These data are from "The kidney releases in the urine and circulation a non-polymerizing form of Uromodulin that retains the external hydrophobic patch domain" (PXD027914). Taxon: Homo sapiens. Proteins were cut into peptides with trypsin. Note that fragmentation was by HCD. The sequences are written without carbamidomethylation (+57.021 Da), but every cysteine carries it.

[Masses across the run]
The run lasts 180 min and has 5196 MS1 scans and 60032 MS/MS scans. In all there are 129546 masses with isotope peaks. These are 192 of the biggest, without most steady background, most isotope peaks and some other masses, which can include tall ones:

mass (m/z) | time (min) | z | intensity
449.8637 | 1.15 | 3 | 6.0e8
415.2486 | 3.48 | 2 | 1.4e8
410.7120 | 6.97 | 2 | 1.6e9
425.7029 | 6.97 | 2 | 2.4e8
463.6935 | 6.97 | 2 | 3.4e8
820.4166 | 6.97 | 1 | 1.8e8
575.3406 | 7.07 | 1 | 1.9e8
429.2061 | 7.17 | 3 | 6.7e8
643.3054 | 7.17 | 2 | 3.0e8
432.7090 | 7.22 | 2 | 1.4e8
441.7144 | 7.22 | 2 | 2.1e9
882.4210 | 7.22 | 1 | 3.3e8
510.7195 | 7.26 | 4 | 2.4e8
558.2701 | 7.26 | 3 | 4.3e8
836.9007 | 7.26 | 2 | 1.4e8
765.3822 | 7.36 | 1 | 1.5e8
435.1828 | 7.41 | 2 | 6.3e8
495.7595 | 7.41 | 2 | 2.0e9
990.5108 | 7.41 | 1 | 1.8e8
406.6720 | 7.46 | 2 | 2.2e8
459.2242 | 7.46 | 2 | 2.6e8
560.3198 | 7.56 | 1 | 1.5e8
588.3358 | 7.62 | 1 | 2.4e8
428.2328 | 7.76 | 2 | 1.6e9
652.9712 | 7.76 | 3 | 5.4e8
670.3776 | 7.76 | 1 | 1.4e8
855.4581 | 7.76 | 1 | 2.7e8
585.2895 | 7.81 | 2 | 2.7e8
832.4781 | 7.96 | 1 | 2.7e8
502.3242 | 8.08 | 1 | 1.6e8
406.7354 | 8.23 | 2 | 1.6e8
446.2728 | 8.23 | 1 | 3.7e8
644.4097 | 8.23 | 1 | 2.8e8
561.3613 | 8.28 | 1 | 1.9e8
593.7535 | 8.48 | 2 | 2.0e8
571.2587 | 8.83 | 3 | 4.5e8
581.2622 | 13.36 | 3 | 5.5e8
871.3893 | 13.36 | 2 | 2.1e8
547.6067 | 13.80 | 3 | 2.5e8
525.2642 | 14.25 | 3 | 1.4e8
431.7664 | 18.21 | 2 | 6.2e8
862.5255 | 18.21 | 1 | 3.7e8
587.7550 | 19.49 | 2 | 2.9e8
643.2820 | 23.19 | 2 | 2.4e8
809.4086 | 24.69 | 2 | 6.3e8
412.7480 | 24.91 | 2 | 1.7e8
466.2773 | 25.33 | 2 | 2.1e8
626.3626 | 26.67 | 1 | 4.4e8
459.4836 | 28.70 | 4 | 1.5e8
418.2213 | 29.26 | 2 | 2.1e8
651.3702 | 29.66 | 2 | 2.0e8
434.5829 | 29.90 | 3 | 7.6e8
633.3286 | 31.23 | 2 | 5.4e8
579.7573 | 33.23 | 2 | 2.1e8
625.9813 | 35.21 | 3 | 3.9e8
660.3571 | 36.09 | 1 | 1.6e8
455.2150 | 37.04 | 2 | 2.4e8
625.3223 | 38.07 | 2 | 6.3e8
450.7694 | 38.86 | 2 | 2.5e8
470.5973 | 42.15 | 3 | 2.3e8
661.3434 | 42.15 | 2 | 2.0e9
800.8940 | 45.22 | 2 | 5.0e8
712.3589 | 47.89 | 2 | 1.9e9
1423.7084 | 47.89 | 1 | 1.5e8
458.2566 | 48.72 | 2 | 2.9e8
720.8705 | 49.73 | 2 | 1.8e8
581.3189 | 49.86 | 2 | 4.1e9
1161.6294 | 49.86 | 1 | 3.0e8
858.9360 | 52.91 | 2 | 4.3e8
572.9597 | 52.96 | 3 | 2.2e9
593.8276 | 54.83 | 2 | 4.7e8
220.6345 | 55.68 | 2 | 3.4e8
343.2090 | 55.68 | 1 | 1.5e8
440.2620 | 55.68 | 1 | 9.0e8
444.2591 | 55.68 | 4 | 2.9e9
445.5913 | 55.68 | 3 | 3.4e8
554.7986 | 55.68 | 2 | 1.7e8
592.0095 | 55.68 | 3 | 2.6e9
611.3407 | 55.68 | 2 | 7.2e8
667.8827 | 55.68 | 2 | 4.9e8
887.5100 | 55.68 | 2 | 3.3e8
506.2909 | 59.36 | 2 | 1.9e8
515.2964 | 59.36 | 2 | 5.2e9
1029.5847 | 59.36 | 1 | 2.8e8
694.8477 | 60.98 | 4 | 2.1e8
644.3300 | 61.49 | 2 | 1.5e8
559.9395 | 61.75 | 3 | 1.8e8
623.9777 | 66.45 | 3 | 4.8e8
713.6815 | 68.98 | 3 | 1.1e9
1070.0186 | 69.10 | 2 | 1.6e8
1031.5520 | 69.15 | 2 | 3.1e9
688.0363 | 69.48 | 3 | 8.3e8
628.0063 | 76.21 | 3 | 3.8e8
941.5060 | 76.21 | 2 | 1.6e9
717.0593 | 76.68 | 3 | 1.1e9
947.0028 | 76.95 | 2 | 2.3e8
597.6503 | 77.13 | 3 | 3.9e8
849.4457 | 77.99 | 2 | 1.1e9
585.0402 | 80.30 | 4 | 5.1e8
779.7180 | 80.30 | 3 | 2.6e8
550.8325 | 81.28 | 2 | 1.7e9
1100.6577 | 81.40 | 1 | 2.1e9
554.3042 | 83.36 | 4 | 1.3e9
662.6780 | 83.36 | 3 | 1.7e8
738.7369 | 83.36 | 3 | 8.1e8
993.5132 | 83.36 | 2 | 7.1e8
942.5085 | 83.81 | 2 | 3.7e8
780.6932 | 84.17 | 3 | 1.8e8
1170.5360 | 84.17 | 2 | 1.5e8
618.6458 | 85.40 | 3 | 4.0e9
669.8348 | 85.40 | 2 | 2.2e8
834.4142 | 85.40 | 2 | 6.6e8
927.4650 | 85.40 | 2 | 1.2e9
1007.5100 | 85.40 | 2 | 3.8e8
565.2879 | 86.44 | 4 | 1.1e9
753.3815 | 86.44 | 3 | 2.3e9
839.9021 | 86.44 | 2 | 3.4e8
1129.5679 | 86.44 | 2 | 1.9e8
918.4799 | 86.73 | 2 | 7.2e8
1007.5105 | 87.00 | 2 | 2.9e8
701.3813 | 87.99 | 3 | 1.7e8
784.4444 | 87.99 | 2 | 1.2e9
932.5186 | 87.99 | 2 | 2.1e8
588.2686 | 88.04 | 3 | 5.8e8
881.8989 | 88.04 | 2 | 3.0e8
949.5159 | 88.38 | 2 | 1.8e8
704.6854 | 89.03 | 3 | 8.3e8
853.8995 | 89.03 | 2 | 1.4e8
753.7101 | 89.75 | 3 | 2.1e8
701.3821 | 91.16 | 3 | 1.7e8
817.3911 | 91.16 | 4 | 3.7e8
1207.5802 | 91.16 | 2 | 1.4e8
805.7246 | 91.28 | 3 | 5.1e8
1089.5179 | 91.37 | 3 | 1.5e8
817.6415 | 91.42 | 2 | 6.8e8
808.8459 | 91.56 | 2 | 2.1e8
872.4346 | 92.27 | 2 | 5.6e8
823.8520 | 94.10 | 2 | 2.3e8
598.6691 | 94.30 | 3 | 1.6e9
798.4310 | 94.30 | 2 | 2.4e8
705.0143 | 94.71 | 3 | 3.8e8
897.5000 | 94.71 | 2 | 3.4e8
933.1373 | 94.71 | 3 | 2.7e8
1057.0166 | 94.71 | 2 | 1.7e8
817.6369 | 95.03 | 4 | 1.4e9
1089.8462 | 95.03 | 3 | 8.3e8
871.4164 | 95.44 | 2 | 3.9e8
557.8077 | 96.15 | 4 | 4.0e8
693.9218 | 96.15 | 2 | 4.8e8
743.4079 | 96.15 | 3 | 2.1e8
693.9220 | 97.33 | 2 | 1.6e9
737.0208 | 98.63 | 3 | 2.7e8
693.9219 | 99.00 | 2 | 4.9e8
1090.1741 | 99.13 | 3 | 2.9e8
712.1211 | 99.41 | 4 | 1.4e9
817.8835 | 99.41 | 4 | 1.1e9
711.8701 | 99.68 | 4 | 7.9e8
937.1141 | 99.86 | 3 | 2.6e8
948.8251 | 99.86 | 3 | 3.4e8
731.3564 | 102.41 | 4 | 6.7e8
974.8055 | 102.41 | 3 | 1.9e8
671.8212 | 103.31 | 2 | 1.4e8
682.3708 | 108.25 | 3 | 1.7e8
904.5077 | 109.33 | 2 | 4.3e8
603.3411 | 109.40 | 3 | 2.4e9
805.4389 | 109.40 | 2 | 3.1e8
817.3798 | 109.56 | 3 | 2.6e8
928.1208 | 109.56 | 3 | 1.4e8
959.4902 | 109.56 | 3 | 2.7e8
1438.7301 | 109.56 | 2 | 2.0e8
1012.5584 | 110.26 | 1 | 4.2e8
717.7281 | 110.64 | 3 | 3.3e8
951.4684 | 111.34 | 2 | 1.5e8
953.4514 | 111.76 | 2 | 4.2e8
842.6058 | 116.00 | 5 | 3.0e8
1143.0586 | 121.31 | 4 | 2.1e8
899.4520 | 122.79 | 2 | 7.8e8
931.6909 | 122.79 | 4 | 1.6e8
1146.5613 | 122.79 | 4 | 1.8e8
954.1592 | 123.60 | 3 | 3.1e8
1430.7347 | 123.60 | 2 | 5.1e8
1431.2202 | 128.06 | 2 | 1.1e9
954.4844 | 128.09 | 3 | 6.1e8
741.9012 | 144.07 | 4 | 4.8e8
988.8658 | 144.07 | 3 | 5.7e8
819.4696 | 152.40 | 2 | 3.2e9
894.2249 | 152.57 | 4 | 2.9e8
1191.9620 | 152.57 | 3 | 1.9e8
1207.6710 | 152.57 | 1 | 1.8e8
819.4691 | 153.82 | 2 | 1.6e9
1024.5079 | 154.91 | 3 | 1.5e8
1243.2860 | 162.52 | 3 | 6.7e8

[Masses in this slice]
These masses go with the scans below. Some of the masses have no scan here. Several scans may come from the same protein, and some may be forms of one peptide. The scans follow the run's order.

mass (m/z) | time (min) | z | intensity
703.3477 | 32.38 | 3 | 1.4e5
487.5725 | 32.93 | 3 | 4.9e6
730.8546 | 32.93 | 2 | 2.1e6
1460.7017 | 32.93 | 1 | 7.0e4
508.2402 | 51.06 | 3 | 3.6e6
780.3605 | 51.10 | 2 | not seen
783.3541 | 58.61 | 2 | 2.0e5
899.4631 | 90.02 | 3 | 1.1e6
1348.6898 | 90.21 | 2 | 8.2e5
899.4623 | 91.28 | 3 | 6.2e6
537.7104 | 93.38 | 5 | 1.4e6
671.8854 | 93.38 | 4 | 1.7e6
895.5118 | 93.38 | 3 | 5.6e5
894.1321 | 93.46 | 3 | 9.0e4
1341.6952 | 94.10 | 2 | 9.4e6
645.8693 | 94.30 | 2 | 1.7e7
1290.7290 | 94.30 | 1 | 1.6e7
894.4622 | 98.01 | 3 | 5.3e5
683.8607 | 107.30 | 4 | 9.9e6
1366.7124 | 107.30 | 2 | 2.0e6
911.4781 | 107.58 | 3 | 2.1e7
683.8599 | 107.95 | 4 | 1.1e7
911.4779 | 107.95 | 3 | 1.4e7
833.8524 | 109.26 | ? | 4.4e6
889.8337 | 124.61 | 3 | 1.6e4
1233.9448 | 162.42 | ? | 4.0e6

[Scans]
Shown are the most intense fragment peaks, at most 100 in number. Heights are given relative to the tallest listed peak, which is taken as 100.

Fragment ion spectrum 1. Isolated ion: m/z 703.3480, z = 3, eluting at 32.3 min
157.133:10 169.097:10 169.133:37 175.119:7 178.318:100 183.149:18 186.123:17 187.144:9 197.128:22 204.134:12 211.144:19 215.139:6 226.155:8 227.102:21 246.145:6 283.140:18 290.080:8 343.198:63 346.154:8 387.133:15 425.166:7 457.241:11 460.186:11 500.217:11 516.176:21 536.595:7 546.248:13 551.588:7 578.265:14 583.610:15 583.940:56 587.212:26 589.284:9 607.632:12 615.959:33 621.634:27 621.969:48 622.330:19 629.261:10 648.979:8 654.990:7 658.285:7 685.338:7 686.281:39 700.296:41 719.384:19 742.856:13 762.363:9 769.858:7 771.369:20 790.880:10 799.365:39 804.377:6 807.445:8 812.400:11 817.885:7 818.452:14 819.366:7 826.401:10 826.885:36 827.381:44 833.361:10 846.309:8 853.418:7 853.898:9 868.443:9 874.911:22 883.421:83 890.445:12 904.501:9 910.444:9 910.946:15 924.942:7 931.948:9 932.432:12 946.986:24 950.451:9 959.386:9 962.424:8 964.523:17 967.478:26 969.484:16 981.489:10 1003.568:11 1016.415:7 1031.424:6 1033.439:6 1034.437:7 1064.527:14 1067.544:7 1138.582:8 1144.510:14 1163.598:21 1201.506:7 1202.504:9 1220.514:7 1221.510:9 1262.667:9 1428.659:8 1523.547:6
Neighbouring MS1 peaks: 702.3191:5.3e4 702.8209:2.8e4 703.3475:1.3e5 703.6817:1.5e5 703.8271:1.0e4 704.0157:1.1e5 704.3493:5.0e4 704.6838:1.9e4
Match: LPECEAVCGKPKNPANPVQ (very high)
Protein: Haptoglobin-related protein (HPR, P00739) (or a close relative)
Fragment matches:
ion	m/z
b(16)++	883.421
y(3)	343.198
b(6)	700.296
b(7)	799.365
internal PECEAV	686.281
internal PECEA	587.212
b(16)-NH3++	874.911
internal PECE	516.176
a(7)	771.369
b(2)	211.144
internal PKNPAN	622.330
a(2)	183.149
internal NPA	283.140
y(9)	964.523
internal PEC	387.133
b(10)	1144.510
b(4)	500.217
internal CEAV	460.186
y(4)	457.241
b(15)++	826.401
b(5)	629.261
b(14)++	790.880
b(18)++	981.489
b(17)++	931.948
internal CGK	346.154
b(12)++	685.338
b(9)	1016.415
b(15)-NH3++	817.885
y(2)	246.145

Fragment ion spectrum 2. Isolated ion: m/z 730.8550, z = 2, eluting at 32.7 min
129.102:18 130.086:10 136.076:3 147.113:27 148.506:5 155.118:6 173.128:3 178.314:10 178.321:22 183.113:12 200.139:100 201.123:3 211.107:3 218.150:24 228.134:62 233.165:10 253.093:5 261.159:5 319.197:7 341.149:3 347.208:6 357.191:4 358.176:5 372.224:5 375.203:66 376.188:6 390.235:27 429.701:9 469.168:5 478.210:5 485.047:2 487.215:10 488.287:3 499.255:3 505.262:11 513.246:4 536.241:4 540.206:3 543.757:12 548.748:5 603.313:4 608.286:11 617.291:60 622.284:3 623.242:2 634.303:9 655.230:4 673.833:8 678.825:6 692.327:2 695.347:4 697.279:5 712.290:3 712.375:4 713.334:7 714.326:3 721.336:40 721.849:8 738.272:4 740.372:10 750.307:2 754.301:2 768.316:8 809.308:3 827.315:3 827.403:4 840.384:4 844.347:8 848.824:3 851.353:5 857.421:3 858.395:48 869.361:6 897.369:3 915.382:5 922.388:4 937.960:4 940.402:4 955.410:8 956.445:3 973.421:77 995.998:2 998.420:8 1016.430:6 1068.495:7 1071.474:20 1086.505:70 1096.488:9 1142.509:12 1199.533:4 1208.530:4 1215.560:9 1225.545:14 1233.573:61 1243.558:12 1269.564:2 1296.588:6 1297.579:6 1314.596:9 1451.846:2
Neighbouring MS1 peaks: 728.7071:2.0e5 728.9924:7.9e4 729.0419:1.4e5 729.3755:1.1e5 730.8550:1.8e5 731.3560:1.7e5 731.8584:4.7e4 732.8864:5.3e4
Match: NLFLN(deam)HSEN(deam)ATAK (very high)
Protein: Haptoglobin-related protein (HPR, P00739) (or a close relative)
Fragment matches:
ion	m/z
a(2)	200.139
y(9)	973.421
y(10)	1086.505
b(3)	375.203
b(2)	228.134
y(11)	1233.573
y(11)++	617.291
y(8)	858.395
y(7)	721.336
y(1)	147.113
y(4)	390.235
y(2)	218.150
b(9)	1071.474
y(1)-H2O	129.102
b(11)-H2O	1225.545
b(10)	1142.509
b(11)	1243.558
y(10)++	543.757
y(11)-H2O++	608.286
y(5)	505.262
b(6)	740.372
y(9)++	487.215
y(1)-NH3	130.086
internal LF-CO	233.165
y(8)++	429.701
y(6)	634.303
y(11)-H2O	1215.560
b(12)	1314.596
y(12)++	673.833
prec-H2O++	721.849
y(9)-H2O	955.410
y(10)-H2O	1068.495
y(3)	319.197
b(12)-NH3	1297.579
internal FLN(deam)	376.188
a(3)	347.208
b(12)-H2O	1296.588
b(3)-NH3	358.176
internal LF	261.159
internal N(deam)HSE	469.168
y(9)-H2O++	478.210
internal N(deam)H	253.093
y(4)-H2O	372.224
b(9)++	536.241
y(8)-H2O	840.384
b(3)-H2O	357.191
internal FLN(deam)H	513.246
b(5)	603.313
b(7)	827.403
a(6)	712.375
b(8)	956.445
b(4)	488.287
b(11)++	622.284
b(2)-NH3	211.107
y(2)-NH3	201.123

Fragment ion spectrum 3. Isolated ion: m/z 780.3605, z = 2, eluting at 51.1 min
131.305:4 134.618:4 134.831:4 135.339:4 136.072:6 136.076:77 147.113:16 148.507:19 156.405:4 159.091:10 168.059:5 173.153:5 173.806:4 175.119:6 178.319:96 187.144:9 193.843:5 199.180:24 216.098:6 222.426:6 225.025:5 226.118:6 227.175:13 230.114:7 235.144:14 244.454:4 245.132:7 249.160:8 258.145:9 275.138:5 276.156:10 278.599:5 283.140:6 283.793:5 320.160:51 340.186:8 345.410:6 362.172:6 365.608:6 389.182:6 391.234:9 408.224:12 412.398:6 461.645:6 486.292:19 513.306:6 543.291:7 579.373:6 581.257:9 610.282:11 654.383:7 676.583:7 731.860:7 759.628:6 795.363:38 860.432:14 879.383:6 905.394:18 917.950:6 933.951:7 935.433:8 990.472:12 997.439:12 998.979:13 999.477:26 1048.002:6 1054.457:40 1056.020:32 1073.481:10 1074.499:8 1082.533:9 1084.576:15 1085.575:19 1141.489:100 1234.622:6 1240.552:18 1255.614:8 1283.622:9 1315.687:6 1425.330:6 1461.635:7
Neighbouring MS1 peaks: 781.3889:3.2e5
Match: VGYVSGW(ox)GQSDNFK (high)
Protein: Haptoglobin-related protein (HPR, P00739)
Fragment matches:
ion	m/z
y(10)	1141.489
imm(Y)	136.076
b(3)	320.160
y(9)	1054.457
y(7)	795.363
y(11)	1240.552
y(1)	147.113
y(8)	997.439
y(3)	408.224
y(5)	610.282
imm(W)	159.091
y(7)-H2O++	389.182

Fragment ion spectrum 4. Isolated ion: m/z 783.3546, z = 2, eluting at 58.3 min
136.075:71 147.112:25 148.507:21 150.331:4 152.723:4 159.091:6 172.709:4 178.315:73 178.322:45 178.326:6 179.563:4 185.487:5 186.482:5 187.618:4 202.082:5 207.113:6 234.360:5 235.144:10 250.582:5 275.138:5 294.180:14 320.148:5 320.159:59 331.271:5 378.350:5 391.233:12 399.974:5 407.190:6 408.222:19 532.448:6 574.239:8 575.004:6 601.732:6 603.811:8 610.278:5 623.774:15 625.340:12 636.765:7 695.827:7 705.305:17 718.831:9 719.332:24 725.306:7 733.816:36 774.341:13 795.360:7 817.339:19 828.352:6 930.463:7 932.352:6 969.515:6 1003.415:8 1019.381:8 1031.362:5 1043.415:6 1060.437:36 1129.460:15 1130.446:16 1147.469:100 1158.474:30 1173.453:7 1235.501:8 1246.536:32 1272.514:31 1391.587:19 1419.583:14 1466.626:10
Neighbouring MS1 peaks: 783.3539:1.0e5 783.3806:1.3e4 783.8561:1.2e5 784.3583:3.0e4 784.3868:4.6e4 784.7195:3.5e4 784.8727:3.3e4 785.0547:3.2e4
Match: unassigned

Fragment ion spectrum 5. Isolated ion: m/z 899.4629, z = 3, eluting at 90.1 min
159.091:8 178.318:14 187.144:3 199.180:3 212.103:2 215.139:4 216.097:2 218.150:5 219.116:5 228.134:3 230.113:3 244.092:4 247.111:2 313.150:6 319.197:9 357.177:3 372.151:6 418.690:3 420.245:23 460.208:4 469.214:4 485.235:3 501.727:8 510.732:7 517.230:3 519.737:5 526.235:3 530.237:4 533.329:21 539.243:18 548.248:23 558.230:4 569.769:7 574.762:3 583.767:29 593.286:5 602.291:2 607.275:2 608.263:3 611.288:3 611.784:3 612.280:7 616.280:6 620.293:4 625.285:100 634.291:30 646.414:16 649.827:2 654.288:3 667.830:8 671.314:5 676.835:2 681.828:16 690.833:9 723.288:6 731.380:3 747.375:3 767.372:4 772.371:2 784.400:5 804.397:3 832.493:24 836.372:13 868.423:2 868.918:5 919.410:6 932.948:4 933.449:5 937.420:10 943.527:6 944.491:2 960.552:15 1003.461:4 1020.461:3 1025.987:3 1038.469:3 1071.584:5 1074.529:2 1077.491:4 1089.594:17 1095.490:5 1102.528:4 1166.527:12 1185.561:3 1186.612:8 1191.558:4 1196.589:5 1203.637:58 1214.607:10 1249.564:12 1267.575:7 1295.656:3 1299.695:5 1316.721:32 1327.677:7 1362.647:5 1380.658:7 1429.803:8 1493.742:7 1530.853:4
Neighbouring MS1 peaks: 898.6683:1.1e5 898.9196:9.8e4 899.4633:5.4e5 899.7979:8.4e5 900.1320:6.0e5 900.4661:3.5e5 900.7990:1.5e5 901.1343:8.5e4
Match: M(ox)VSHHN(deam)LTTGATLINEQWLLTTAK (moderate) / MVSH(ox)HN(deam)LTTGATLINEQWLLTTAK (very low) / MVSHH(ox)N(deam)LTTGATLINEQWLLTTAK (very low)
Protein: Haptoglobin-related protein (HPR, P00739) (or a close relative)
Fragment matches (best match):
ion	m/z
b(12)-H2O++	625.285
y(10)	1203.637
y(11)	1316.721
b(12)++	634.291
b(11)++	583.767
y(7)	832.493
y(4)	420.245
b(10)++	548.248
y(5)	533.329
b(10)-H2O++	539.243
y(9)	1089.594
b(13)-H2O++	681.828
y(6)	646.414
y(8)	960.552
b(7)	836.372
b(12)-H2O	1249.564
b(11)	1166.527
b(8)	937.420
b(13)++	690.833
y(3)	319.197
y(10)-NH3	1186.612
y(12)	1429.803
imm(W)	159.091
b(9)-H2O++	510.732
b(13)	1380.658
b(12)	1267.575
b(14)	1493.742
b(6)	723.288
b(8)-H2O	919.410
internal NEQ	372.151
y(8)-NH3	943.527
y(11)-NH3	1299.695
b(9)++	519.737
y(2)	218.150
a(2)	219.116
b(13)-H2O	1362.647
b(16)++	868.918
b(17)++ iso1	933.449
y(9)-H2O	1071.584
b(10)	1095.490
y(13)	1530.853
b(8)++	469.214
b(8)-H2O++	460.208
b(11)-CH4SO	1102.528
internal NEQW	558.230
internal LT	215.139
b(17)++	932.948
internal NE	244.092
b(11)-H2O++	574.762
b(9)-H2O	1020.461
b(9)	1038.469
b(18)++	1025.987
internal TGA	230.113
b(5)	608.263
b(7)++	418.690
internal INEQ	485.235
internal LT-CO	187.144
b(14)++	747.375
internal IN	228.134
b(15)++	804.397
internal INE	357.177
internal NE-CO	216.097
b(2)	247.111
b(7)-CH4SO	772.371
internal TGA-H2O	212.103

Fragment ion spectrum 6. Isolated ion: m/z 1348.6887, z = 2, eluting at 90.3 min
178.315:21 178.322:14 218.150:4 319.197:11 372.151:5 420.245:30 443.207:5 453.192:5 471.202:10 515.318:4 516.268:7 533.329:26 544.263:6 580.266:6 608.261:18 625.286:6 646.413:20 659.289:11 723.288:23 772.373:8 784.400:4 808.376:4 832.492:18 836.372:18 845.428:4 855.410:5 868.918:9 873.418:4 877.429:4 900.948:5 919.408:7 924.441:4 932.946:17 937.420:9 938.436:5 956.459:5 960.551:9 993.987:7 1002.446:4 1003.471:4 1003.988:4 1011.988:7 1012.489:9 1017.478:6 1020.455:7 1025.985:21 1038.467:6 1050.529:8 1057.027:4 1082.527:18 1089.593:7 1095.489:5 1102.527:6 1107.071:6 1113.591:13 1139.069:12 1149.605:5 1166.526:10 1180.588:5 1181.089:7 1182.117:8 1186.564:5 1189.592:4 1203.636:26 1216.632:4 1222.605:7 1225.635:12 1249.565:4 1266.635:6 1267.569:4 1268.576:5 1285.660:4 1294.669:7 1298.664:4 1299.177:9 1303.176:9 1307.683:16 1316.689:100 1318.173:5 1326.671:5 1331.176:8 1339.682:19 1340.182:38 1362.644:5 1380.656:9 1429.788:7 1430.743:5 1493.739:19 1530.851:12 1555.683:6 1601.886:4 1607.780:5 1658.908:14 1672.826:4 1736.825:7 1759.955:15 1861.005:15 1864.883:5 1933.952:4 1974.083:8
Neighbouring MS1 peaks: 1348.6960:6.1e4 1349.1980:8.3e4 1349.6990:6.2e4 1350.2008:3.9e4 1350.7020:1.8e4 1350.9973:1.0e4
Match: M(ox)VSHHN(deam)LTTGATLINEQWLLTTAK (very high)
Protein: Haptoglobin-related protein (HPR, P00739) (or a close relative)
Fragment matches:
ion	m/z
prec-CH4SO++	1316.689
prec-NH3++	1340.182
y(4)	420.245
y(10)	1203.636
y(5)	533.329
b(6)	723.288
b(18)++	1025.985
y(6)	646.413
prec-H2O++	1339.682
b(14)	1493.739
b(19)++	1082.527
b(7)	836.372
b(5)	608.261
y(7)	832.492
b(17)++	932.946
y(16)	1759.955
y(17)	1861.005
y(15)	1658.908
y(20)++	1113.591
y(22)++	1225.635
b(20)++	1139.069
y(13)	1530.851
y(3)	319.197
b(6)-CH4SO	659.289
b(11)	1166.526
b(4)	471.202
y(8)	960.551
b(13)	1380.656
b(8)	937.420
b(16)++	868.918
b(7)-CH4SO	772.373
y(21)++	1182.117
y(18)	1974.083
b(21)-NH3++	1181.089
b(16)	1736.825
b(9)-H2O	1020.455
y(9)	1089.593
b(8)-H2O	919.408
b(18)-NH3++	1017.478
b(11)-CH4SO	1102.527
b(23)-H2O++	1266.635
b(9)	1038.467
a(5)	580.266
b(5)-CH4SO	544.263
b(12)-H2O++	625.286
b(4)-H2O	453.192
internal NEQ	372.151
b(15)	1607.780
a(4)	443.207
b(13)-H2O	1362.644
b(12) iso1	1268.576
b(17)	1864.883
b(10)	1095.489
b(21)-H2O++	1180.588
y(14)	1601.886
b(16)-CH4SO	1672.826
b(21)++	1189.592
b(8)-CH4SO	873.418
y(22)-H2O++	1216.632
b(17)-NH3++	924.441
a(7)	808.376
b(12)-H2O	1249.565
b(12)	1267.569
y(5)-H2O	515.318
y(2)	218.150

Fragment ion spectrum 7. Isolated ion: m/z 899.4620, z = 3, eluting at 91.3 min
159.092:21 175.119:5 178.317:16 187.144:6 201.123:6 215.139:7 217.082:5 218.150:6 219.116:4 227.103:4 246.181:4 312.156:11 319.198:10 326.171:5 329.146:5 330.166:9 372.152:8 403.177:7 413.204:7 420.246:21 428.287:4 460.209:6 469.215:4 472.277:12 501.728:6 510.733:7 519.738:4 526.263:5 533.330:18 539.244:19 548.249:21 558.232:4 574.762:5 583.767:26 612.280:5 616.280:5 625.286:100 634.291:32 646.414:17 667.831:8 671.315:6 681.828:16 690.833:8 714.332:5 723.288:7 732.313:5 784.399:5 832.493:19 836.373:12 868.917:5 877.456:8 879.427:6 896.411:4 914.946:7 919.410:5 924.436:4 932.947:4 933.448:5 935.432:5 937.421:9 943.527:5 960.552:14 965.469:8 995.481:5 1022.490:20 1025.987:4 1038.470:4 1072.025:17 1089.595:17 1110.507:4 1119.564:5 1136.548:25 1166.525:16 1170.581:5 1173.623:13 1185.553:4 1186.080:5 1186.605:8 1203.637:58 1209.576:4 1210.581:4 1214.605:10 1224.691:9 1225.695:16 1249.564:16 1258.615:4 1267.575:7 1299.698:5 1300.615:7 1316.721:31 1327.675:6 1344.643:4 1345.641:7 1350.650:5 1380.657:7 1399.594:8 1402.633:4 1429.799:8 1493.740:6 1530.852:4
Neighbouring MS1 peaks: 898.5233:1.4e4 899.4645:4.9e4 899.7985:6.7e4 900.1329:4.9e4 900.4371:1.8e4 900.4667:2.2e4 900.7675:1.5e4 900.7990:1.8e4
Same neutral mass as scan 6, in a different charge state. Recurring here: that scan's y(4), y(5), y(6), y(7), y(8), y(9), y(10) and y(13).
Match: M(ox)VSHHN(deam)LTTGATLINEQWLLTTAK (low) / MVSH(ox)HN(deam)LTTGATLINEQWLLTTAK (very low) / MVSHH(ox)N(deam)LTTGATLINEQWLLTTAK (very low)
Protein: Haptoglobin-related protein (HPR, P00739) (or a close relative)
Fragment matches (best match):
ion	m/z
b(12)-H2O++	625.286
y(10)	1203.637
b(12)++	634.291
y(11)	1316.721
b(11)++	583.767
b(10)++	548.249
y(4)	420.246
imm(W)	159.092
b(10)-H2O++	539.244
y(7)	832.493
y(5)	533.330
y(9)	1089.595
y(6)	646.414
b(12)-H2O	1249.564
b(11)	1166.525
b(13)-H2O++	681.828
y(8)	960.552
b(7)	836.373
internal N(deam)LT-H2O	312.156
y(3)	319.198
b(8)	937.421
internal N(deam)LT	330.166
y(10)-NH3	1186.605
b(13)++	690.833
internal NEQ	372.152
y(12)	1429.799
internal LT	215.139
b(13)	1380.657
b(12)	1267.575
b(9)-H2O++	510.733
b(6)	723.288
b(14)	1493.740
y(2)	218.150
b(8)-H2O++	460.209
internal LT-CO	187.144
y(2)-NH3	201.123
y(8)-NH3	943.527
y(11)-NH3	1299.698
b(8)-H2O	919.410
b(17)++ iso1	933.448
b(11)-H2O++	574.762
b(16)++	868.917
b(9)++	519.738
a(2)	219.116
internal NEQW	558.232
b(4)-H2O++	227.103
b(18)++	1025.987
b(17)-NH3++	924.436
b(9)	1038.470
y(13)	1530.852
b(8)++	469.215
b(17)++	932.947

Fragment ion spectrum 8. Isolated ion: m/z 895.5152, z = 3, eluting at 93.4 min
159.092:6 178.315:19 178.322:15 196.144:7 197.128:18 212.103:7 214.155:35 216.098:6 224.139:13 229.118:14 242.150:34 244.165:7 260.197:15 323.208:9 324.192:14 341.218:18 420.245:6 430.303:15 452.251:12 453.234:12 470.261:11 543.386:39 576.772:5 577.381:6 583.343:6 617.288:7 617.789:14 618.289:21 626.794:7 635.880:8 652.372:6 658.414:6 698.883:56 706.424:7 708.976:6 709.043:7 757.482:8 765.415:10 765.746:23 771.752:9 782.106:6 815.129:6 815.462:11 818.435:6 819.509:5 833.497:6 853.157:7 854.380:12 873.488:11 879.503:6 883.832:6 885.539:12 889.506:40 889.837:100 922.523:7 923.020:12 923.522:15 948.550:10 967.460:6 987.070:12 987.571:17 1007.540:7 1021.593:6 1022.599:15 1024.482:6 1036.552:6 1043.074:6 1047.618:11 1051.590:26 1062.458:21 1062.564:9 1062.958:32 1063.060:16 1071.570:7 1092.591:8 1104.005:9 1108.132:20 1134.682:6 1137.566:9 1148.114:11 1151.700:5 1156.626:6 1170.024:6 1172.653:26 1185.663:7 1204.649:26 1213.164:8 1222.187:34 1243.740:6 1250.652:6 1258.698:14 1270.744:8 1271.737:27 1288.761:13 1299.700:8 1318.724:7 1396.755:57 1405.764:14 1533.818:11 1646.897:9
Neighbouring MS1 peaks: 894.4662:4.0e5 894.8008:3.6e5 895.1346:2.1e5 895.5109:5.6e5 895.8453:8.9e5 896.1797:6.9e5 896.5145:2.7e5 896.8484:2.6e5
Match: QLVEIEKVVLHPNYHQVDIGLIK (high)
Protein: Haptoglobin-related protein (HPR, P00739)
Fragment matches:
ion	m/z
prec-NH3+++	889.837
y(12)	1396.755
y(12)++	698.883
prec-H2O+++	889.506
y(5)	543.386
a(2)	214.155
b(2)	242.150
y(21)++	1222.187
b(11)-NH3	1271.737
b(21)-NH3++	1204.649
y(18)++	1051.590
y(20)++	1172.653
y(19)++	1108.132
b(3)	341.218
y(17)++ iso1	987.571
b(18)-NH3++	1063.060
y(4)	430.303
y(16)++ iso1	923.522
y(2)	260.197
y(9)	1022.599
internal VE	229.118
b(3)-NH3	324.192
b(11)	1288.761
b(2)-H2O	224.139
y(8)	885.539
b(4)-H2O	452.251
b(4)-NH3	453.234
y(16)++	923.020
y(17)++	987.070
y(15)++	873.488
b(20)-NH3++	1148.114
b(4)	470.261
y(13)	1533.818
y(21)+++ iso1	815.462
b(3)-H2O	323.208
y(14)	1646.897
b(18)-H2O++	1062.564
y(11)	1299.700
b(21)++	1213.164
y(7)	757.482
b(11)-H2O++	635.880
b(11)-H2O	1270.744
b(18)++	1071.570
b(8)-NH3	922.523
y(10)	1185.663
internal PN	212.103
b(10)-NH3	1134.682
y(20)+++	782.106
y(21)+++	815.129
y(6)	658.414
b(9)-NH3	1021.593
y(18)-NH3++	1043.074
b(20)++	1156.626
b(5)	583.343
b(10)	1151.700

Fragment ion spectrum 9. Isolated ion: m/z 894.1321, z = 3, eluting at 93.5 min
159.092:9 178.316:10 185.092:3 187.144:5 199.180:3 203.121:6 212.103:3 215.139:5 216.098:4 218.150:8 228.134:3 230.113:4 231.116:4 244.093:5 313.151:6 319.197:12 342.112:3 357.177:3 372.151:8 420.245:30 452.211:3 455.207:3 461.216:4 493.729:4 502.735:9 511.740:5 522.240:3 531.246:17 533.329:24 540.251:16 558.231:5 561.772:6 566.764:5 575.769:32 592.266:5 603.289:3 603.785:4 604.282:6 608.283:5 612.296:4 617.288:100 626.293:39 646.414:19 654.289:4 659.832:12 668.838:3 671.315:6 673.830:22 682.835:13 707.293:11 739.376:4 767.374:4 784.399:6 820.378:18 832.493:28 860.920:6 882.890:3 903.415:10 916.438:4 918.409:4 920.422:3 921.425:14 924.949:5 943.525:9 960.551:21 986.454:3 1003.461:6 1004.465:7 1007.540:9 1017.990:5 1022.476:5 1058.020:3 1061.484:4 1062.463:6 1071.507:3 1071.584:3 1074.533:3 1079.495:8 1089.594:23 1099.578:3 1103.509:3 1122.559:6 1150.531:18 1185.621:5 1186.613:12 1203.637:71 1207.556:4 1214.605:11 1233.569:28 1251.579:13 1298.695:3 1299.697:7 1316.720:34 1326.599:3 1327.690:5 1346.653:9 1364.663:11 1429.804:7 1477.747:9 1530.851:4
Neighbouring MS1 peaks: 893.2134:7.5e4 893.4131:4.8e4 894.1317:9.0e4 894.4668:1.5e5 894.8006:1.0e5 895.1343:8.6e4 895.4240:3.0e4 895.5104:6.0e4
Against scan 6, the neutral mass is about 15.99 Da lighter. Shared peaks include scan 6's y(4), y(5), y(6), y(7), y(8), y(9), y(10) and y(13). Moved by the same mass: that scan's b(4) to 455.207, b(5) to 592.266, b(6) to 707.293, b(7) to 820.378, b(8) to 921.425.
Match: MVSHHN(deam)LTTGATLINEQWLLTTAK (very high)
Protein: Haptoglobin-related protein (HPR, P00739) (or a close relative)
Fragment matches:
ion	m/z
b(12)-H2O++	617.288
y(10)	1203.637
b(12)++	626.293
y(11)	1316.720
b(11)++	575.769
y(4)	420.245
y(7)	832.493
b(12)-H2O	1233.569
y(5)	533.329
y(9)	1089.594
b(13)-H2O++	673.830
y(8)	960.551
y(6)	646.414
b(7)	820.378
b(11)	1150.531
b(10)-H2O++	531.246
b(10)++	540.251
b(8)	921.425
b(12)	1251.579
b(13)++	682.835
y(3)	319.197
y(10)-NH3	1186.613
b(13)	1364.663
b(6)	707.293
b(8)-H2O	903.415
b(13)-H2O	1346.653
imm(W)	159.092
y(8)-NH3	943.525
b(9)-H2O++	502.735
b(14)	1477.747
internal NEQ	372.151
b(10)	1079.495
y(2)	218.150
b(9)-H2O	1004.465
y(12)	1429.804
y(11)-NH3	1299.697
a(2)	203.121
b(16)++	860.920
b(20)-NH3++	1122.559
b(10)-NH3	1062.463
internal NEQW	558.231
b(9)++	511.740
y(10)-H2O	1185.621
b(17)++	924.949
b(5)	592.266
b(18)++	1017.990
internal LT	215.139
b(9)	1022.476
internal LT-CO	187.144
internal NE	244.093
b(11)-H2O++	566.764
b(8)++	461.216
b(17)-NH3++	916.438
b(10)-H2O	1061.484
internal NE-CO	216.098
b(14)++	739.376
y(13)	1530.851
b(2)	231.116
internal TGA	230.113
internal TGA-H2O	212.103
b(19)++	1074.533
internal IN	228.134
y(9)-H2O	1071.584
b(4)	455.207
internal INE	357.177
b(8)-H2O++	452.211

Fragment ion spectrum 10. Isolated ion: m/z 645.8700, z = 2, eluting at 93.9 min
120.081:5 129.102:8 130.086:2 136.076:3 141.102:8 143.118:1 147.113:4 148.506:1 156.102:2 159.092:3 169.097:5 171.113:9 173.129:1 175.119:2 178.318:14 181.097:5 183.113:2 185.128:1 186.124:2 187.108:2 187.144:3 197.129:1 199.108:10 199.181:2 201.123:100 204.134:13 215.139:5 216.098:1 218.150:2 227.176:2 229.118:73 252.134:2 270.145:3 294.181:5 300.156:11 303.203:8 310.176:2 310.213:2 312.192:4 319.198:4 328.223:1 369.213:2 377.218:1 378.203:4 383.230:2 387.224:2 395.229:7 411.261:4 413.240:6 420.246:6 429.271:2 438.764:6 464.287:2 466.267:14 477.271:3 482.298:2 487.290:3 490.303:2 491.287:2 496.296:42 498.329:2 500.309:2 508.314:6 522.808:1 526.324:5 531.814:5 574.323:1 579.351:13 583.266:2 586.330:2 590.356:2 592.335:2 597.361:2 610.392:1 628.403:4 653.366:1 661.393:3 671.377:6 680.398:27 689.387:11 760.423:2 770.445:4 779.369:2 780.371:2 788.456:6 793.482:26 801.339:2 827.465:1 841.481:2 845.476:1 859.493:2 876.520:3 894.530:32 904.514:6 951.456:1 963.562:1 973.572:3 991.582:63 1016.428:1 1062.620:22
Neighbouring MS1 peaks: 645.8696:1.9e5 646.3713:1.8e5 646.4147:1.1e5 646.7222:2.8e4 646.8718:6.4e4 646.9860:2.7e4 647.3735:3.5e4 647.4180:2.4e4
Match: DIAPTLTLYVGK (very high)
Protein: Haptoglobin-related protein (HPR, P00739) (or a close relative)
Fragment matches:
ion	m/z
a(2)	201.123
b(2)	229.118
y(9)	991.582
y(9)++	496.296
y(8)	894.530
y(6)	680.398
y(7)	793.482
y(10)	1062.620
y(4)	466.267
y(2)	204.134
y(5)	579.351
internal PTLTLY	689.387
b(3)	300.156
internal PT	199.108
internal PT-CO	171.113
y(3)	303.203
y(1)-H2O	129.102
internal AP-CO	141.102
y(8)-H2O++	438.764
internal PTLT	413.240
internal PTLTL	526.324
y(10)++	531.814
internal PTL-H2O	294.181
internal AP	169.097
internal TL	215.139
internal PT-H2O	181.097
y(1)	147.113
internal TLY	378.203
internal PTL	312.192
y(9)-H2O++	487.290
y(9)-H2O	973.572
y(8)-H2O	876.520
imm(Y)	136.076
internal TL-CO	187.144
internal APT	270.145
internal TLYV	477.271
y(2)-H2O	186.124
internal LTL-H2O	310.213
internal APT-H2O	252.134
y(1)-NH3	130.086
y(2)-NH3	187.108
internal LTLY	491.287
internal IAPT	383.230
internal TLTL	429.271
internal TL-H2O	197.129
internal LTL	328.223
y(10)-H2O++	522.808
internal IA	185.128

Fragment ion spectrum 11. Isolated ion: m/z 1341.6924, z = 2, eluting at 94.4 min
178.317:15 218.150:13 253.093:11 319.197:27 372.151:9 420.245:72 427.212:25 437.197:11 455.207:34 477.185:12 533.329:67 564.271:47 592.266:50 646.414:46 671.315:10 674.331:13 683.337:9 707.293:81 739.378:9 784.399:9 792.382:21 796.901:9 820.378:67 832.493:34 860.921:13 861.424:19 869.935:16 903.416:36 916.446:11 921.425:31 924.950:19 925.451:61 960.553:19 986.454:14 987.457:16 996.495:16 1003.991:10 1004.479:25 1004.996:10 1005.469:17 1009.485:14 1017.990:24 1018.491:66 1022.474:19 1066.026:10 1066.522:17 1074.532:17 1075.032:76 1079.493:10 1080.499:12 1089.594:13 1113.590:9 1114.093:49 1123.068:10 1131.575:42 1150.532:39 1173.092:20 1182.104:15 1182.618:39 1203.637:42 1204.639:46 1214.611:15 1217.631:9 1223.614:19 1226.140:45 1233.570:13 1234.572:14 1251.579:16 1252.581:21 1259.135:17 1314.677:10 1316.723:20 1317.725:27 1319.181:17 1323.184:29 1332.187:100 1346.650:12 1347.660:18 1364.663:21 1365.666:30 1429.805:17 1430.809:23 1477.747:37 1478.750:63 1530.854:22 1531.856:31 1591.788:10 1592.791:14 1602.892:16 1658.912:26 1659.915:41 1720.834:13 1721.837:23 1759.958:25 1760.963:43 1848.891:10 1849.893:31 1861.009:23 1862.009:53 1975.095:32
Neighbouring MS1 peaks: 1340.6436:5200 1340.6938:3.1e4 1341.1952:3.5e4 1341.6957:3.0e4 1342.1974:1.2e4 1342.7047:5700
Match: MVSHHN(deam)LTTGATLINEQWLLTTAK selected as M+2 (high)
Protein: Haptoglobin-related protein (HPR, P00739) (or a close relative)
Fragment matches:
ion	m/z
prec-NH3++	1332.187
b(6)	707.293
b(19)++ iso1	1075.032
y(4)	420.245
y(5)	533.329
b(7)	820.378
b(18)++ iso1	1018.491
b(14) iso1	1478.750
b(17)++ iso1	925.451
y(17) iso1	1862.009
b(5)	592.266
y(20)++ iso1	1114.093
a(5)	564.271
y(10) iso1	1204.639
y(6)	646.414
y(16) iso1	1760.963
y(10)	1203.637
y(15) iso1	1659.915
b(11)	1150.532
b(14)	1477.747
b(8)-H2O	903.416
b(4)	455.207
y(7)	832.493
y(13) iso1	1531.856
b(17) iso1	1849.893
b(8)	921.425
b(13) iso1	1365.666
y(3)	319.197
y(11) iso1	1317.725
y(15)	1658.912
y(16)	1759.958
a(4)	427.212
b(18)++	1017.990
y(12) iso1	1430.809
b(16) iso1	1721.837
y(17)	1861.009
y(13)	1530.854
b(13)	1364.663
b(12) iso1	1252.581
a(7)	792.382
b(21)-NH3++	1173.092
y(11)	1316.723
y(8)	960.553
b(16)++ iso1	861.424
b(22)-NH3++	1223.614
b(17)++	924.950
b(9)	1022.474
b(13)-H2O iso1	1347.660
b(19)++	1074.532
y(12)	1429.805
b(19)-NH3++ iso1	1066.522
b(23)-NH3++	1259.135
b(12)	1251.579
b(15) iso1	1592.791
b(18)-NH3++	1009.485
b(12)-H2O iso1	1234.572
b(16)	1720.834
b(16)++	860.921
b(12)-H2O	1233.570
y(2)	218.150
y(9)	1089.594
b(10) iso1	1080.499
b(13)-H2O	1346.650
internal SHHN(deam)	477.185
internal HN(deam)	253.093
b(4)-H2O	437.197
b(17)	1848.891
b(10)	1079.493
b(15)	1591.788
b(19)-NH3++	1066.026
b(14)++	739.378
y(20)++	1113.590
internal NEQ	372.151

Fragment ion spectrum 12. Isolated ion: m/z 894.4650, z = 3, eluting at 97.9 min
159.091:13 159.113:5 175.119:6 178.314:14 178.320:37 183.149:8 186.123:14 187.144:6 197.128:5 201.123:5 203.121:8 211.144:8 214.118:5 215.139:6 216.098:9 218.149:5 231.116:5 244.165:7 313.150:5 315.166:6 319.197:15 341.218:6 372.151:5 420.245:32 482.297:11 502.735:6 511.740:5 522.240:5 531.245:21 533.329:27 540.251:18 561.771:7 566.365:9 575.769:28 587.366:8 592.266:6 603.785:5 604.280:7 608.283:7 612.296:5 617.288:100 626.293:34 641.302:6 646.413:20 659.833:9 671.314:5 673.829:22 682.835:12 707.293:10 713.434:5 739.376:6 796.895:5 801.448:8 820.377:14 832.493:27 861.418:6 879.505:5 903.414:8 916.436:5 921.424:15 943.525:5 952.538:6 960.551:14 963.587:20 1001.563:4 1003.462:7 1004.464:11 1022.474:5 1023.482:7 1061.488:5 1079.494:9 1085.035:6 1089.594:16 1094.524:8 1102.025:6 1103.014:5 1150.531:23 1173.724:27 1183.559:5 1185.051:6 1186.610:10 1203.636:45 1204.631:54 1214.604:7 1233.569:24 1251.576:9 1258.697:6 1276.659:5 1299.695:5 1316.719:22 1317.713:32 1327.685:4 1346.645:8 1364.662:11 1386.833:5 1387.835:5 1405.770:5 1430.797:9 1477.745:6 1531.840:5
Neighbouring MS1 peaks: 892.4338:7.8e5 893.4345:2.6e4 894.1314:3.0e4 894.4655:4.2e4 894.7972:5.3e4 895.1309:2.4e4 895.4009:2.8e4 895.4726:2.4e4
Match: MVSHHN(deam)LTTGATLINEQWLLTTAK selected as M+1 (moderate) / MVSHHN(deam)LTTGATLIN(deam)EQWLLTTAK (very low)
Protein: Haptoglobin-related protein (HPR, P00739) (or a close relative)
Fragment matches (best match):
ion	m/z
b(12)-H2O++	617.288
y(10) iso1	1204.631
y(10)	1203.636
b(12)++	626.293
y(11) iso1	1317.713
y(4)	420.245
b(11)++	575.769
y(5)	533.329
y(7)	832.493
b(12)-H2O	1233.569
b(11)	1150.531
b(13)-H2O++	673.829
y(11)	1316.719
b(10)-H2O++	531.245
y(6)	646.413
b(10)++	540.251
y(9)	1089.594
b(8)	921.424
y(3)	319.197
y(8)	960.551
b(7)	820.377
imm(W)	159.091
b(13)++	682.835
b(13)	1364.662
b(9)-H2O	1004.464
y(10)-NH3	1186.610
b(6)	707.293
b(10)	1079.494
b(12)	1251.576
b(8)-H2O	903.414
y(14)++	801.448
a(2)	203.121
b(13)-H2O	1346.645
b(9) iso1	1023.482
internal LT	215.139
internal LT-CO	187.144
b(9)-H2O++	502.735
b(5)	592.266
b(14)	1477.745
b(14)++	739.376
internal LIN	341.218
y(2)-NH3	201.123
b(17)-NH3++	916.436
internal LT-H2O	197.128
y(2)	218.149
y(8)-NH3	943.525
b(9)++	511.740
y(11)-NH3	1299.695
internal NEQ	372.151
b(10)-H2O	1061.488
b(9)	1022.474
b(2)	231.116

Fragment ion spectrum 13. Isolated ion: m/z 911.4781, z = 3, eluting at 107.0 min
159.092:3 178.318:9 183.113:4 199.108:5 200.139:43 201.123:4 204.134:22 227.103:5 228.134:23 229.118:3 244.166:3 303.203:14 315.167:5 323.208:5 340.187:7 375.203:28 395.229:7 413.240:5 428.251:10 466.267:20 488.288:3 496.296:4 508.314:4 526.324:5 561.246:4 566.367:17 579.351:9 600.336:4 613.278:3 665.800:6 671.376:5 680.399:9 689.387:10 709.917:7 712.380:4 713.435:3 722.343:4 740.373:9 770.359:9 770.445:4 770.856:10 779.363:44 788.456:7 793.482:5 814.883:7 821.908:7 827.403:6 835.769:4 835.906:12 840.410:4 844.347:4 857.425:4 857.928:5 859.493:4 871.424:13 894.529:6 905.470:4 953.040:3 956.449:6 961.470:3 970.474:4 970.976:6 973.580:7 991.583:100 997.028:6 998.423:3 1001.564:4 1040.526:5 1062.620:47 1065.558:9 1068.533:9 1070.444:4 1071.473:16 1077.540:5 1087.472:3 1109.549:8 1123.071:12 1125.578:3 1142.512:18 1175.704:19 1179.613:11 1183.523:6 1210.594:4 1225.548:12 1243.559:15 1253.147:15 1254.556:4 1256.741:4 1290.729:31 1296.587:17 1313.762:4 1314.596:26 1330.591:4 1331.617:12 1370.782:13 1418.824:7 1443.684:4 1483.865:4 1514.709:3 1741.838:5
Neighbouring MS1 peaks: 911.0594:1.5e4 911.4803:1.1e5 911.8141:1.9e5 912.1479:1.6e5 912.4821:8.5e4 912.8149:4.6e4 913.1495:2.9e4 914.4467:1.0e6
Compared with scan 2, this peptide measures about 1271.72 Da heavier. The peaks in common include scan 2's b(4), b(6), b(7), b(8), b(9), b(10), b(11) and b(12). Shifted by that mass, divided by the ion's charge: scan 2's y(1) to 1418.824 (y(13) here), y(8)++ to 1065.558 (y(20)++ here), y(9)++ to 1123.071 (y(21)++ here), y(10)++ to 1179.613 (y(22)++ here), y(11)++ to 1253.147 (y(23)++ here).
Match: NLFLN(deam)HSEN(deam)ATAKDIAPTLTLYVGK (very high)
Protein: Haptoglobin-related protein (HPR, P00739) (or a close relative)
Fragment matches:
ion	m/z
y(9)	991.583
y(10)	1062.620
b(14)++	779.363
a(2)	200.139
y(12)	1290.729
b(3)	375.203
b(12)	1314.596
b(2)	228.134
y(2)	204.134
y(4)	466.267
y(11)	1175.704
b(10)	1142.512
b(12)-H2O	1296.587
b(9)	1071.473
b(11)	1243.559
y(23)++	1253.147
y(3)	303.203
b(16)++	871.424
b(11)-H2O	1225.548
y(21)++	1123.071
b(15)++	835.906
y(22)++	1179.613
internal AKDI	428.251
b(14)-NH3++	770.856
internal PTLTLY	689.387
y(5)	579.351
y(6)	680.399
b(20)-H2O++	1068.533
y(20)++	1065.558
b(14)-H2O++	770.359
b(6)	740.373
y(13)	1418.824
y(9)-H2O	973.580
y(13)++	709.917
b(7)	827.403
y(19)++	997.028
b(18)++ iso1	970.976
y(8)	894.529
b(8)	956.449
y(7)	793.482
b(20)++	1077.540
internal PT	199.108
internal AKD	315.167
b(16)	1741.838
internal PTLT	413.240
internal PTLTL	526.324
y(23)+++	835.769
b(18)++	970.474
y(9)++	496.296
prec-H2O+++	905.470
internal LN(deam)-CO	201.123
a(6)	712.380
b(18)-H2O++	961.470
b(21)-NH3++	1125.578
b(11)-H2O++	613.278
b(4)	488.288
internal LN(deam)	229.118

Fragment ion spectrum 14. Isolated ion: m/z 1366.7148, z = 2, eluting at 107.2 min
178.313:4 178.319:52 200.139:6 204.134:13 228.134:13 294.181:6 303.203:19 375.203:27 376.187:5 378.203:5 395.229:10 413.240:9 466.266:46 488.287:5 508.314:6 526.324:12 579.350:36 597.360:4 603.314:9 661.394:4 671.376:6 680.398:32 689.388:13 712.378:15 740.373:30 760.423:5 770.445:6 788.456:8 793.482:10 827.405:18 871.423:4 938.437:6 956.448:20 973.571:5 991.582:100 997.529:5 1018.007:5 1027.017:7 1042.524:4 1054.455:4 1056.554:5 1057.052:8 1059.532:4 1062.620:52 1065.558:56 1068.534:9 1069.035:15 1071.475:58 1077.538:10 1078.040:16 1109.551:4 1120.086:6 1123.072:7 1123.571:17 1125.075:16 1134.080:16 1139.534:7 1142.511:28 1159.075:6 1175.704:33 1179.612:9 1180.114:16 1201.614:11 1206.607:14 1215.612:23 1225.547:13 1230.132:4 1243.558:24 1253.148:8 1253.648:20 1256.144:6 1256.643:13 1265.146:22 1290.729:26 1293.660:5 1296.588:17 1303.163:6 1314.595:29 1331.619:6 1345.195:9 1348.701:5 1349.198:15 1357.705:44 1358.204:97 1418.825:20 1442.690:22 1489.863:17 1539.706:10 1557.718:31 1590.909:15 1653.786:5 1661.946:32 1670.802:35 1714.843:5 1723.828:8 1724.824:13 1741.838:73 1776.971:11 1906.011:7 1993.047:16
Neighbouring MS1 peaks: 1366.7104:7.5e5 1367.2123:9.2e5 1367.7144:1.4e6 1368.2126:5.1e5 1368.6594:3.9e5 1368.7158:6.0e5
The same neutral mass as scan 13, in a different charge state and at about the same time. The peaks in common include scan 13's y(10), y(11), y(12), y(13), y(20)++, y(21)++, y(22)++ and y(23)++.
Match: NLFLN(deam)HSEN(deam)ATAKDIAPTLTLYVGK (very high)
Protein: Haptoglobin-related protein (HPR, P00739) (or a close relative)
Fragment matches:
ion	m/z
y(9)	991.582
prec-NH3++	1358.204
b(16)	1741.838
b(9)	1071.475
y(20)++	1065.558
y(10)	1062.620
y(4)	466.266
prec-H2O++	1357.705
y(5)	579.350
b(15)	1670.802
y(11)	1175.704
y(6)	680.398
y(16)	1661.946
b(14)	1557.718
b(6)	740.373
b(12)	1314.595
b(10)	1142.511
b(3)	375.203
y(12)	1290.729
b(11)	1243.558
b(22)++	1215.612
b(23)++	1265.146
b(13)	1442.690
y(23)++ iso1	1253.648
b(8)	956.448
y(13)	1418.825
y(3)	303.203
b(7)	827.405
b(12)-H2O	1296.588
y(21)++ iso1	1123.571
y(14)	1489.863
b(21)-H2O++	1125.075
b(20)++ iso1	1078.040
y(22)++ iso1	1180.114
y(19)	1993.047
b(21)++	1134.080
a(6)	712.378
b(20)-NH3++	1069.035
y(15)	1590.909
b(22)-H2O++	1206.607
b(11)-H2O	1225.547
b(23)-NH3++	1256.643
y(2)	204.134
internal PTLTLY	689.388
b(2)	228.134
b(16)-NH3	1724.824
internal PTLTL	526.324
y(17)	1776.971
b(14)-H2O	1539.706
b(20)++	1077.538
y(7)	793.482
y(22)++	1179.612
b(5)	603.314
internal PTLT	413.240
b(20)-H2O++	1068.534
y(23)++	1253.148
y(20)-NH3++	1057.052
b(16)-H2O	1723.828
y(21)++	1123.072
b(19)++	1027.017
y(18)	1906.011
a(2)	200.139
b(8)-H2O	938.437
b(23)-H2O++	1256.144
internal TLY	378.203
b(15)-NH3	1653.786
b(19)-H2O++	1018.007
y(9)-H2O	973.571
b(4)	488.287
y(20)-H2O++	1056.554
b(24)++	1293.660
internal FLN(deam)	376.187
b(16)++	871.423
b(9)-NH3	1054.455

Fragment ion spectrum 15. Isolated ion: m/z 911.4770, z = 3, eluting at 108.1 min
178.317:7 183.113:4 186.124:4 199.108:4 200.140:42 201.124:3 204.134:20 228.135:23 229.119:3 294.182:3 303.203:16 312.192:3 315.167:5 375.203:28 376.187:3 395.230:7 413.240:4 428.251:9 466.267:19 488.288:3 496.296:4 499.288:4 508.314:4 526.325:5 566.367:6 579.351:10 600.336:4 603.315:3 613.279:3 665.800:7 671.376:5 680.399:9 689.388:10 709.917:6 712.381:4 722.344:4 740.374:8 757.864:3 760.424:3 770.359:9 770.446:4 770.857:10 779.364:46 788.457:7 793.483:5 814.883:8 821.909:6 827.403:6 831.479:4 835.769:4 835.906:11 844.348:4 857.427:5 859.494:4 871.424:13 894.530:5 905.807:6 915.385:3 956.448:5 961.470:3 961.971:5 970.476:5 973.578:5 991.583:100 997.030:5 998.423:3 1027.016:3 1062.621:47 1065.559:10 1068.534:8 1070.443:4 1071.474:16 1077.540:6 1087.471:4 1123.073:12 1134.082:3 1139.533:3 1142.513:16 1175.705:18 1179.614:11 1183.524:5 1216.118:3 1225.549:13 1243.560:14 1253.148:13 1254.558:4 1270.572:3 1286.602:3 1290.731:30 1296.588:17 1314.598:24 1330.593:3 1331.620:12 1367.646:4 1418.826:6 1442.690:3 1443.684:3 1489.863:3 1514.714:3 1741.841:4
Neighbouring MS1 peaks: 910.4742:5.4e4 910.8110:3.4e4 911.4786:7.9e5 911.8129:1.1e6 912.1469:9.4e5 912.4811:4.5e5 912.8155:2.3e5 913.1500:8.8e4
Same precursor as scan 13. Shared peaks include scan 13's y(13), y(13)++, y(19)++, y(20)++, y(21)++, y(22)++, y(23)++ and y(23)+++.
Match: NLFLN(deam)HSEN(deam)ATAKDIAPTLTLYVGK (very high)
Protein: Haptoglobin-related protein (HPR, P00739) (or a close relative)
Fragment matches:
ion	m/z
y(9)	991.583
y(10)	1062.621
b(14)++	779.364
a(2)	200.140
y(12)	1290.731
b(3)	375.203
b(12)	1314.598
b(2)	228.135
y(2)	204.134
y(4)	466.267
y(11)	1175.705
b(12)-H2O	1296.588
b(10)	1142.513
b(9)	1071.474
y(3)	303.203
b(11)	1243.560
b(11)-H2O	1225.549
y(23)++	1253.148
b(16)++	871.424
y(21)++	1123.073
b(15)++	835.906
y(22)++	1179.614
internal PTLTLY	689.388
y(5)	579.351
b(14)-NH3++	770.857
y(20)++	1065.559
b(14)-H2O++	770.359
y(6)	680.399
internal AKDI	428.251
b(20)-H2O++	1068.534
b(6)	740.374
y(13)	1418.826
y(13)++	709.917
b(7)	827.403
prec-NH3+++	905.807
b(20)++	1077.540
y(19)++	997.030
y(8)	894.530
y(7)	793.483
y(9)-H2O	973.578
b(8)	956.448
b(18)++	970.476
internal AKD	315.167
internal PTLTL	526.325
b(18)-H2O++ iso1	961.971
y(16)++	831.479
b(16)	1741.841
internal PTLT	413.240
a(6)	712.381
y(23)+++	835.769
y(9)++	496.296
y(2)-H2O	186.124
internal PT	199.108
b(13) iso1	1443.684
b(19)++	1027.016
b(21)++	1134.082
b(11)-H2O++	613.279
b(18)-H2O++	961.470
internal PTL-H2O	294.182
y(14)	1489.863
internal LN(deam)-CO	201.124
internal LN(deam)	229.119
internal FLN(deam)	376.187
b(5)	603.315
a(12)	1286.602
internal PTL	312.192
b(13)	1442.690
b(4)	488.288

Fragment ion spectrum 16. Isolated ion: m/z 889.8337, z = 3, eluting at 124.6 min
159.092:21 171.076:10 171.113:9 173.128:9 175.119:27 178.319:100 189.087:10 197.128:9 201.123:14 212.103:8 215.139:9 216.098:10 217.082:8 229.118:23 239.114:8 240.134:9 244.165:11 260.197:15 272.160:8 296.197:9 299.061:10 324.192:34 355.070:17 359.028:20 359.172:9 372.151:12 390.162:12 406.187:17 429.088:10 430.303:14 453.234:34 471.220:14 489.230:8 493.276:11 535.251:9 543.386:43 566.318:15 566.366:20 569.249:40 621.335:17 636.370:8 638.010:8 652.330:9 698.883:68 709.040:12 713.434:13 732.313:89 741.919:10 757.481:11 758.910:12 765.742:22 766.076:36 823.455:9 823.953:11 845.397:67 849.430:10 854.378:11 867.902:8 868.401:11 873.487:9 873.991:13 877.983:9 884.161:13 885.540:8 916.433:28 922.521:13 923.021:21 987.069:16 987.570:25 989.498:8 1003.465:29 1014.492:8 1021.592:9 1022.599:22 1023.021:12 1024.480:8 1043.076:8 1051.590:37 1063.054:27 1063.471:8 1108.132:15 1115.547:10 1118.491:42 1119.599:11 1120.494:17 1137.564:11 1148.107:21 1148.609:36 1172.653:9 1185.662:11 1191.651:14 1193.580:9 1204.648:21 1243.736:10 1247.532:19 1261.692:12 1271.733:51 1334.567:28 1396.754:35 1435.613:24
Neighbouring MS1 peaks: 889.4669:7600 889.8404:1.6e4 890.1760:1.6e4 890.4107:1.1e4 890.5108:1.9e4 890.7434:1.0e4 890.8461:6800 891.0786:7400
Compared with scan 8, the neutral mass is about 17.04 Da lighter. Shared peaks include scan 8's y(12), y(12)++, y(15)++, y(16)++, y(17)++, y(18)++, y(19)++ and y(20)++. Moved by the same mass, divided by the ion's charge: scan 8's b(11) to 1271.733, b(18)++ to 1063.054, b(20)++ to 1148.107, b(21)++ to 1204.648.
Match: (pyro)-QLVEIEKVVLHPNYHQVDIGLIK (very high)
Protein: Haptoglobin-related protein (HPR, P00739)
Fragment matches:
ion	m/z
y(12)++	698.883
b(11)	1271.733
y(5)	543.386
y(18)++	1051.590
b(20)++ iso1	1148.609
y(12)	1396.754
b(4)	453.234
b(3)	324.192
b(18)++	1063.054
y(17)++ iso1	987.570
y(9)	1022.599
b(20)++	1148.107
y(16)++	923.021
b(21)++	1204.648
y(17)++	987.069
y(2)	260.197
y(19)++	1108.132
b(5)	566.318
y(4)	430.303
prec-NH3+++	884.161
y(15)++ iso1	873.991
b(8)	922.521
y(14)++	823.953
y(10)	1185.662
b(19)++	1119.599
y(7)	757.481
b(13)++	741.919
a(11)	1243.736
b(9)	1021.592
a(3)	296.197
y(20)++	1172.653
a(2)	197.128
y(15)++	873.487
b(7)	823.455
y(8)	885.540
b(11)++	636.370
y(18)-NH3++	1043.076

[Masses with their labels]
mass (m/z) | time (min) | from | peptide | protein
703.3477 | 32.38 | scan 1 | LPECEAVCGKPKNPANPVQ | HPR (or a close relative)
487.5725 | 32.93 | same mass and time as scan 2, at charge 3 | NLFLN(deam)HSEN(deam)ATAK | HPR (or a close relative)
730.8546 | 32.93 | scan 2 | NLFLN(deam)HSEN(deam)ATAK | HPR (or a close relative)
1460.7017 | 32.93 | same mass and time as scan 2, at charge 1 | NLFLN(deam)HSEN(deam)ATAK | HPR (or a close relative)
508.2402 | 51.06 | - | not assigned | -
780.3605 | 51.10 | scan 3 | VGYVSGW(ox)GQSDNFK | HPR
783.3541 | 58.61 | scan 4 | not assigned | -
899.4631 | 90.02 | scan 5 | M(ox)VSHHN(deam)LTTGATLINEQWLLTTAK (site uncertain) | HPR (or a close relative)
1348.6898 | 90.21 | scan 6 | M(ox)VSHHN(deam)LTTGATLINEQWLLTTAK | HPR (or a close relative)
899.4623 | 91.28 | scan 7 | M(ox)VSHHN(deam)LTTGATLINEQWLLTTAK (site uncertain) | HPR (or a close relative)
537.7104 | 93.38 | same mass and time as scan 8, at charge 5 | QLVEIEKVVLHPNYHQVDIGLIK | HPR
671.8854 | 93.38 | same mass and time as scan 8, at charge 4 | QLVEIEKVVLHPNYHQVDIGLIK | HPR
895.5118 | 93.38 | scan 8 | QLVEIEKVVLHPNYHQVDIGLIK | HPR
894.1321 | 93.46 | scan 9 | MVSHHN(deam)LTTGATLINEQWLLTTAK | HPR (or a close relative)
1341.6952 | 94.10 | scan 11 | MVSHHN(deam)LTTGATLINEQWLLTTAK selected as M+2 | HPR (or a close relative)
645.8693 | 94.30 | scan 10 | DIAPTLTLYVGK | HPR (or a close relative)
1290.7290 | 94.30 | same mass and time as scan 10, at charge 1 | DIAPTLTLYVGK | HPR (or a close relative)
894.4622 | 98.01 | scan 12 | MVSHHN(deam)LTTGATLINEQWLLTTAK selected as M+1 (uncertain) | HPR (or a close relative)
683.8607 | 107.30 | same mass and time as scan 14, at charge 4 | NLFLN(deam)HSEN(deam)ATAKDIAPTLTLYVGK | HPR (or a close relative)
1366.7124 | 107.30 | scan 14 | NLFLN(deam)HSEN(deam)ATAKDIAPTLTLYVGK | HPR (or a close relative)
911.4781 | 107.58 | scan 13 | NLFLN(deam)HSEN(deam)ATAKDIAPTLTLYVGK | HPR (or a close relative)
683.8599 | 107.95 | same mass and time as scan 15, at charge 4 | NLFLN(deam)HSEN(deam)ATAKDIAPTLTLYVGK | HPR (or a close relative)
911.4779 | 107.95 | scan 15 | NLFLN(deam)HSEN(deam)ATAKDIAPTLTLYVGK | HPR (or a close relative)
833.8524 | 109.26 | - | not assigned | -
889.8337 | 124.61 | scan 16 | (pyro)-QLVEIEKVVLHPNYHQVDIGLIK | HPR
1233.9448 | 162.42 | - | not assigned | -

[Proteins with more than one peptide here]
- Scans 1, 2, 3, 5, 6, 7, 8, 9, 10, 11, 12, 13, 14, 15 and 16: 7 peptides of Haptoglobin-related protein (HPR, P00739). These scans cover residues 84-102, 121-169, 171-193 and 220-233 of its 348 residues. 5 of the peptides could also come from a close relative.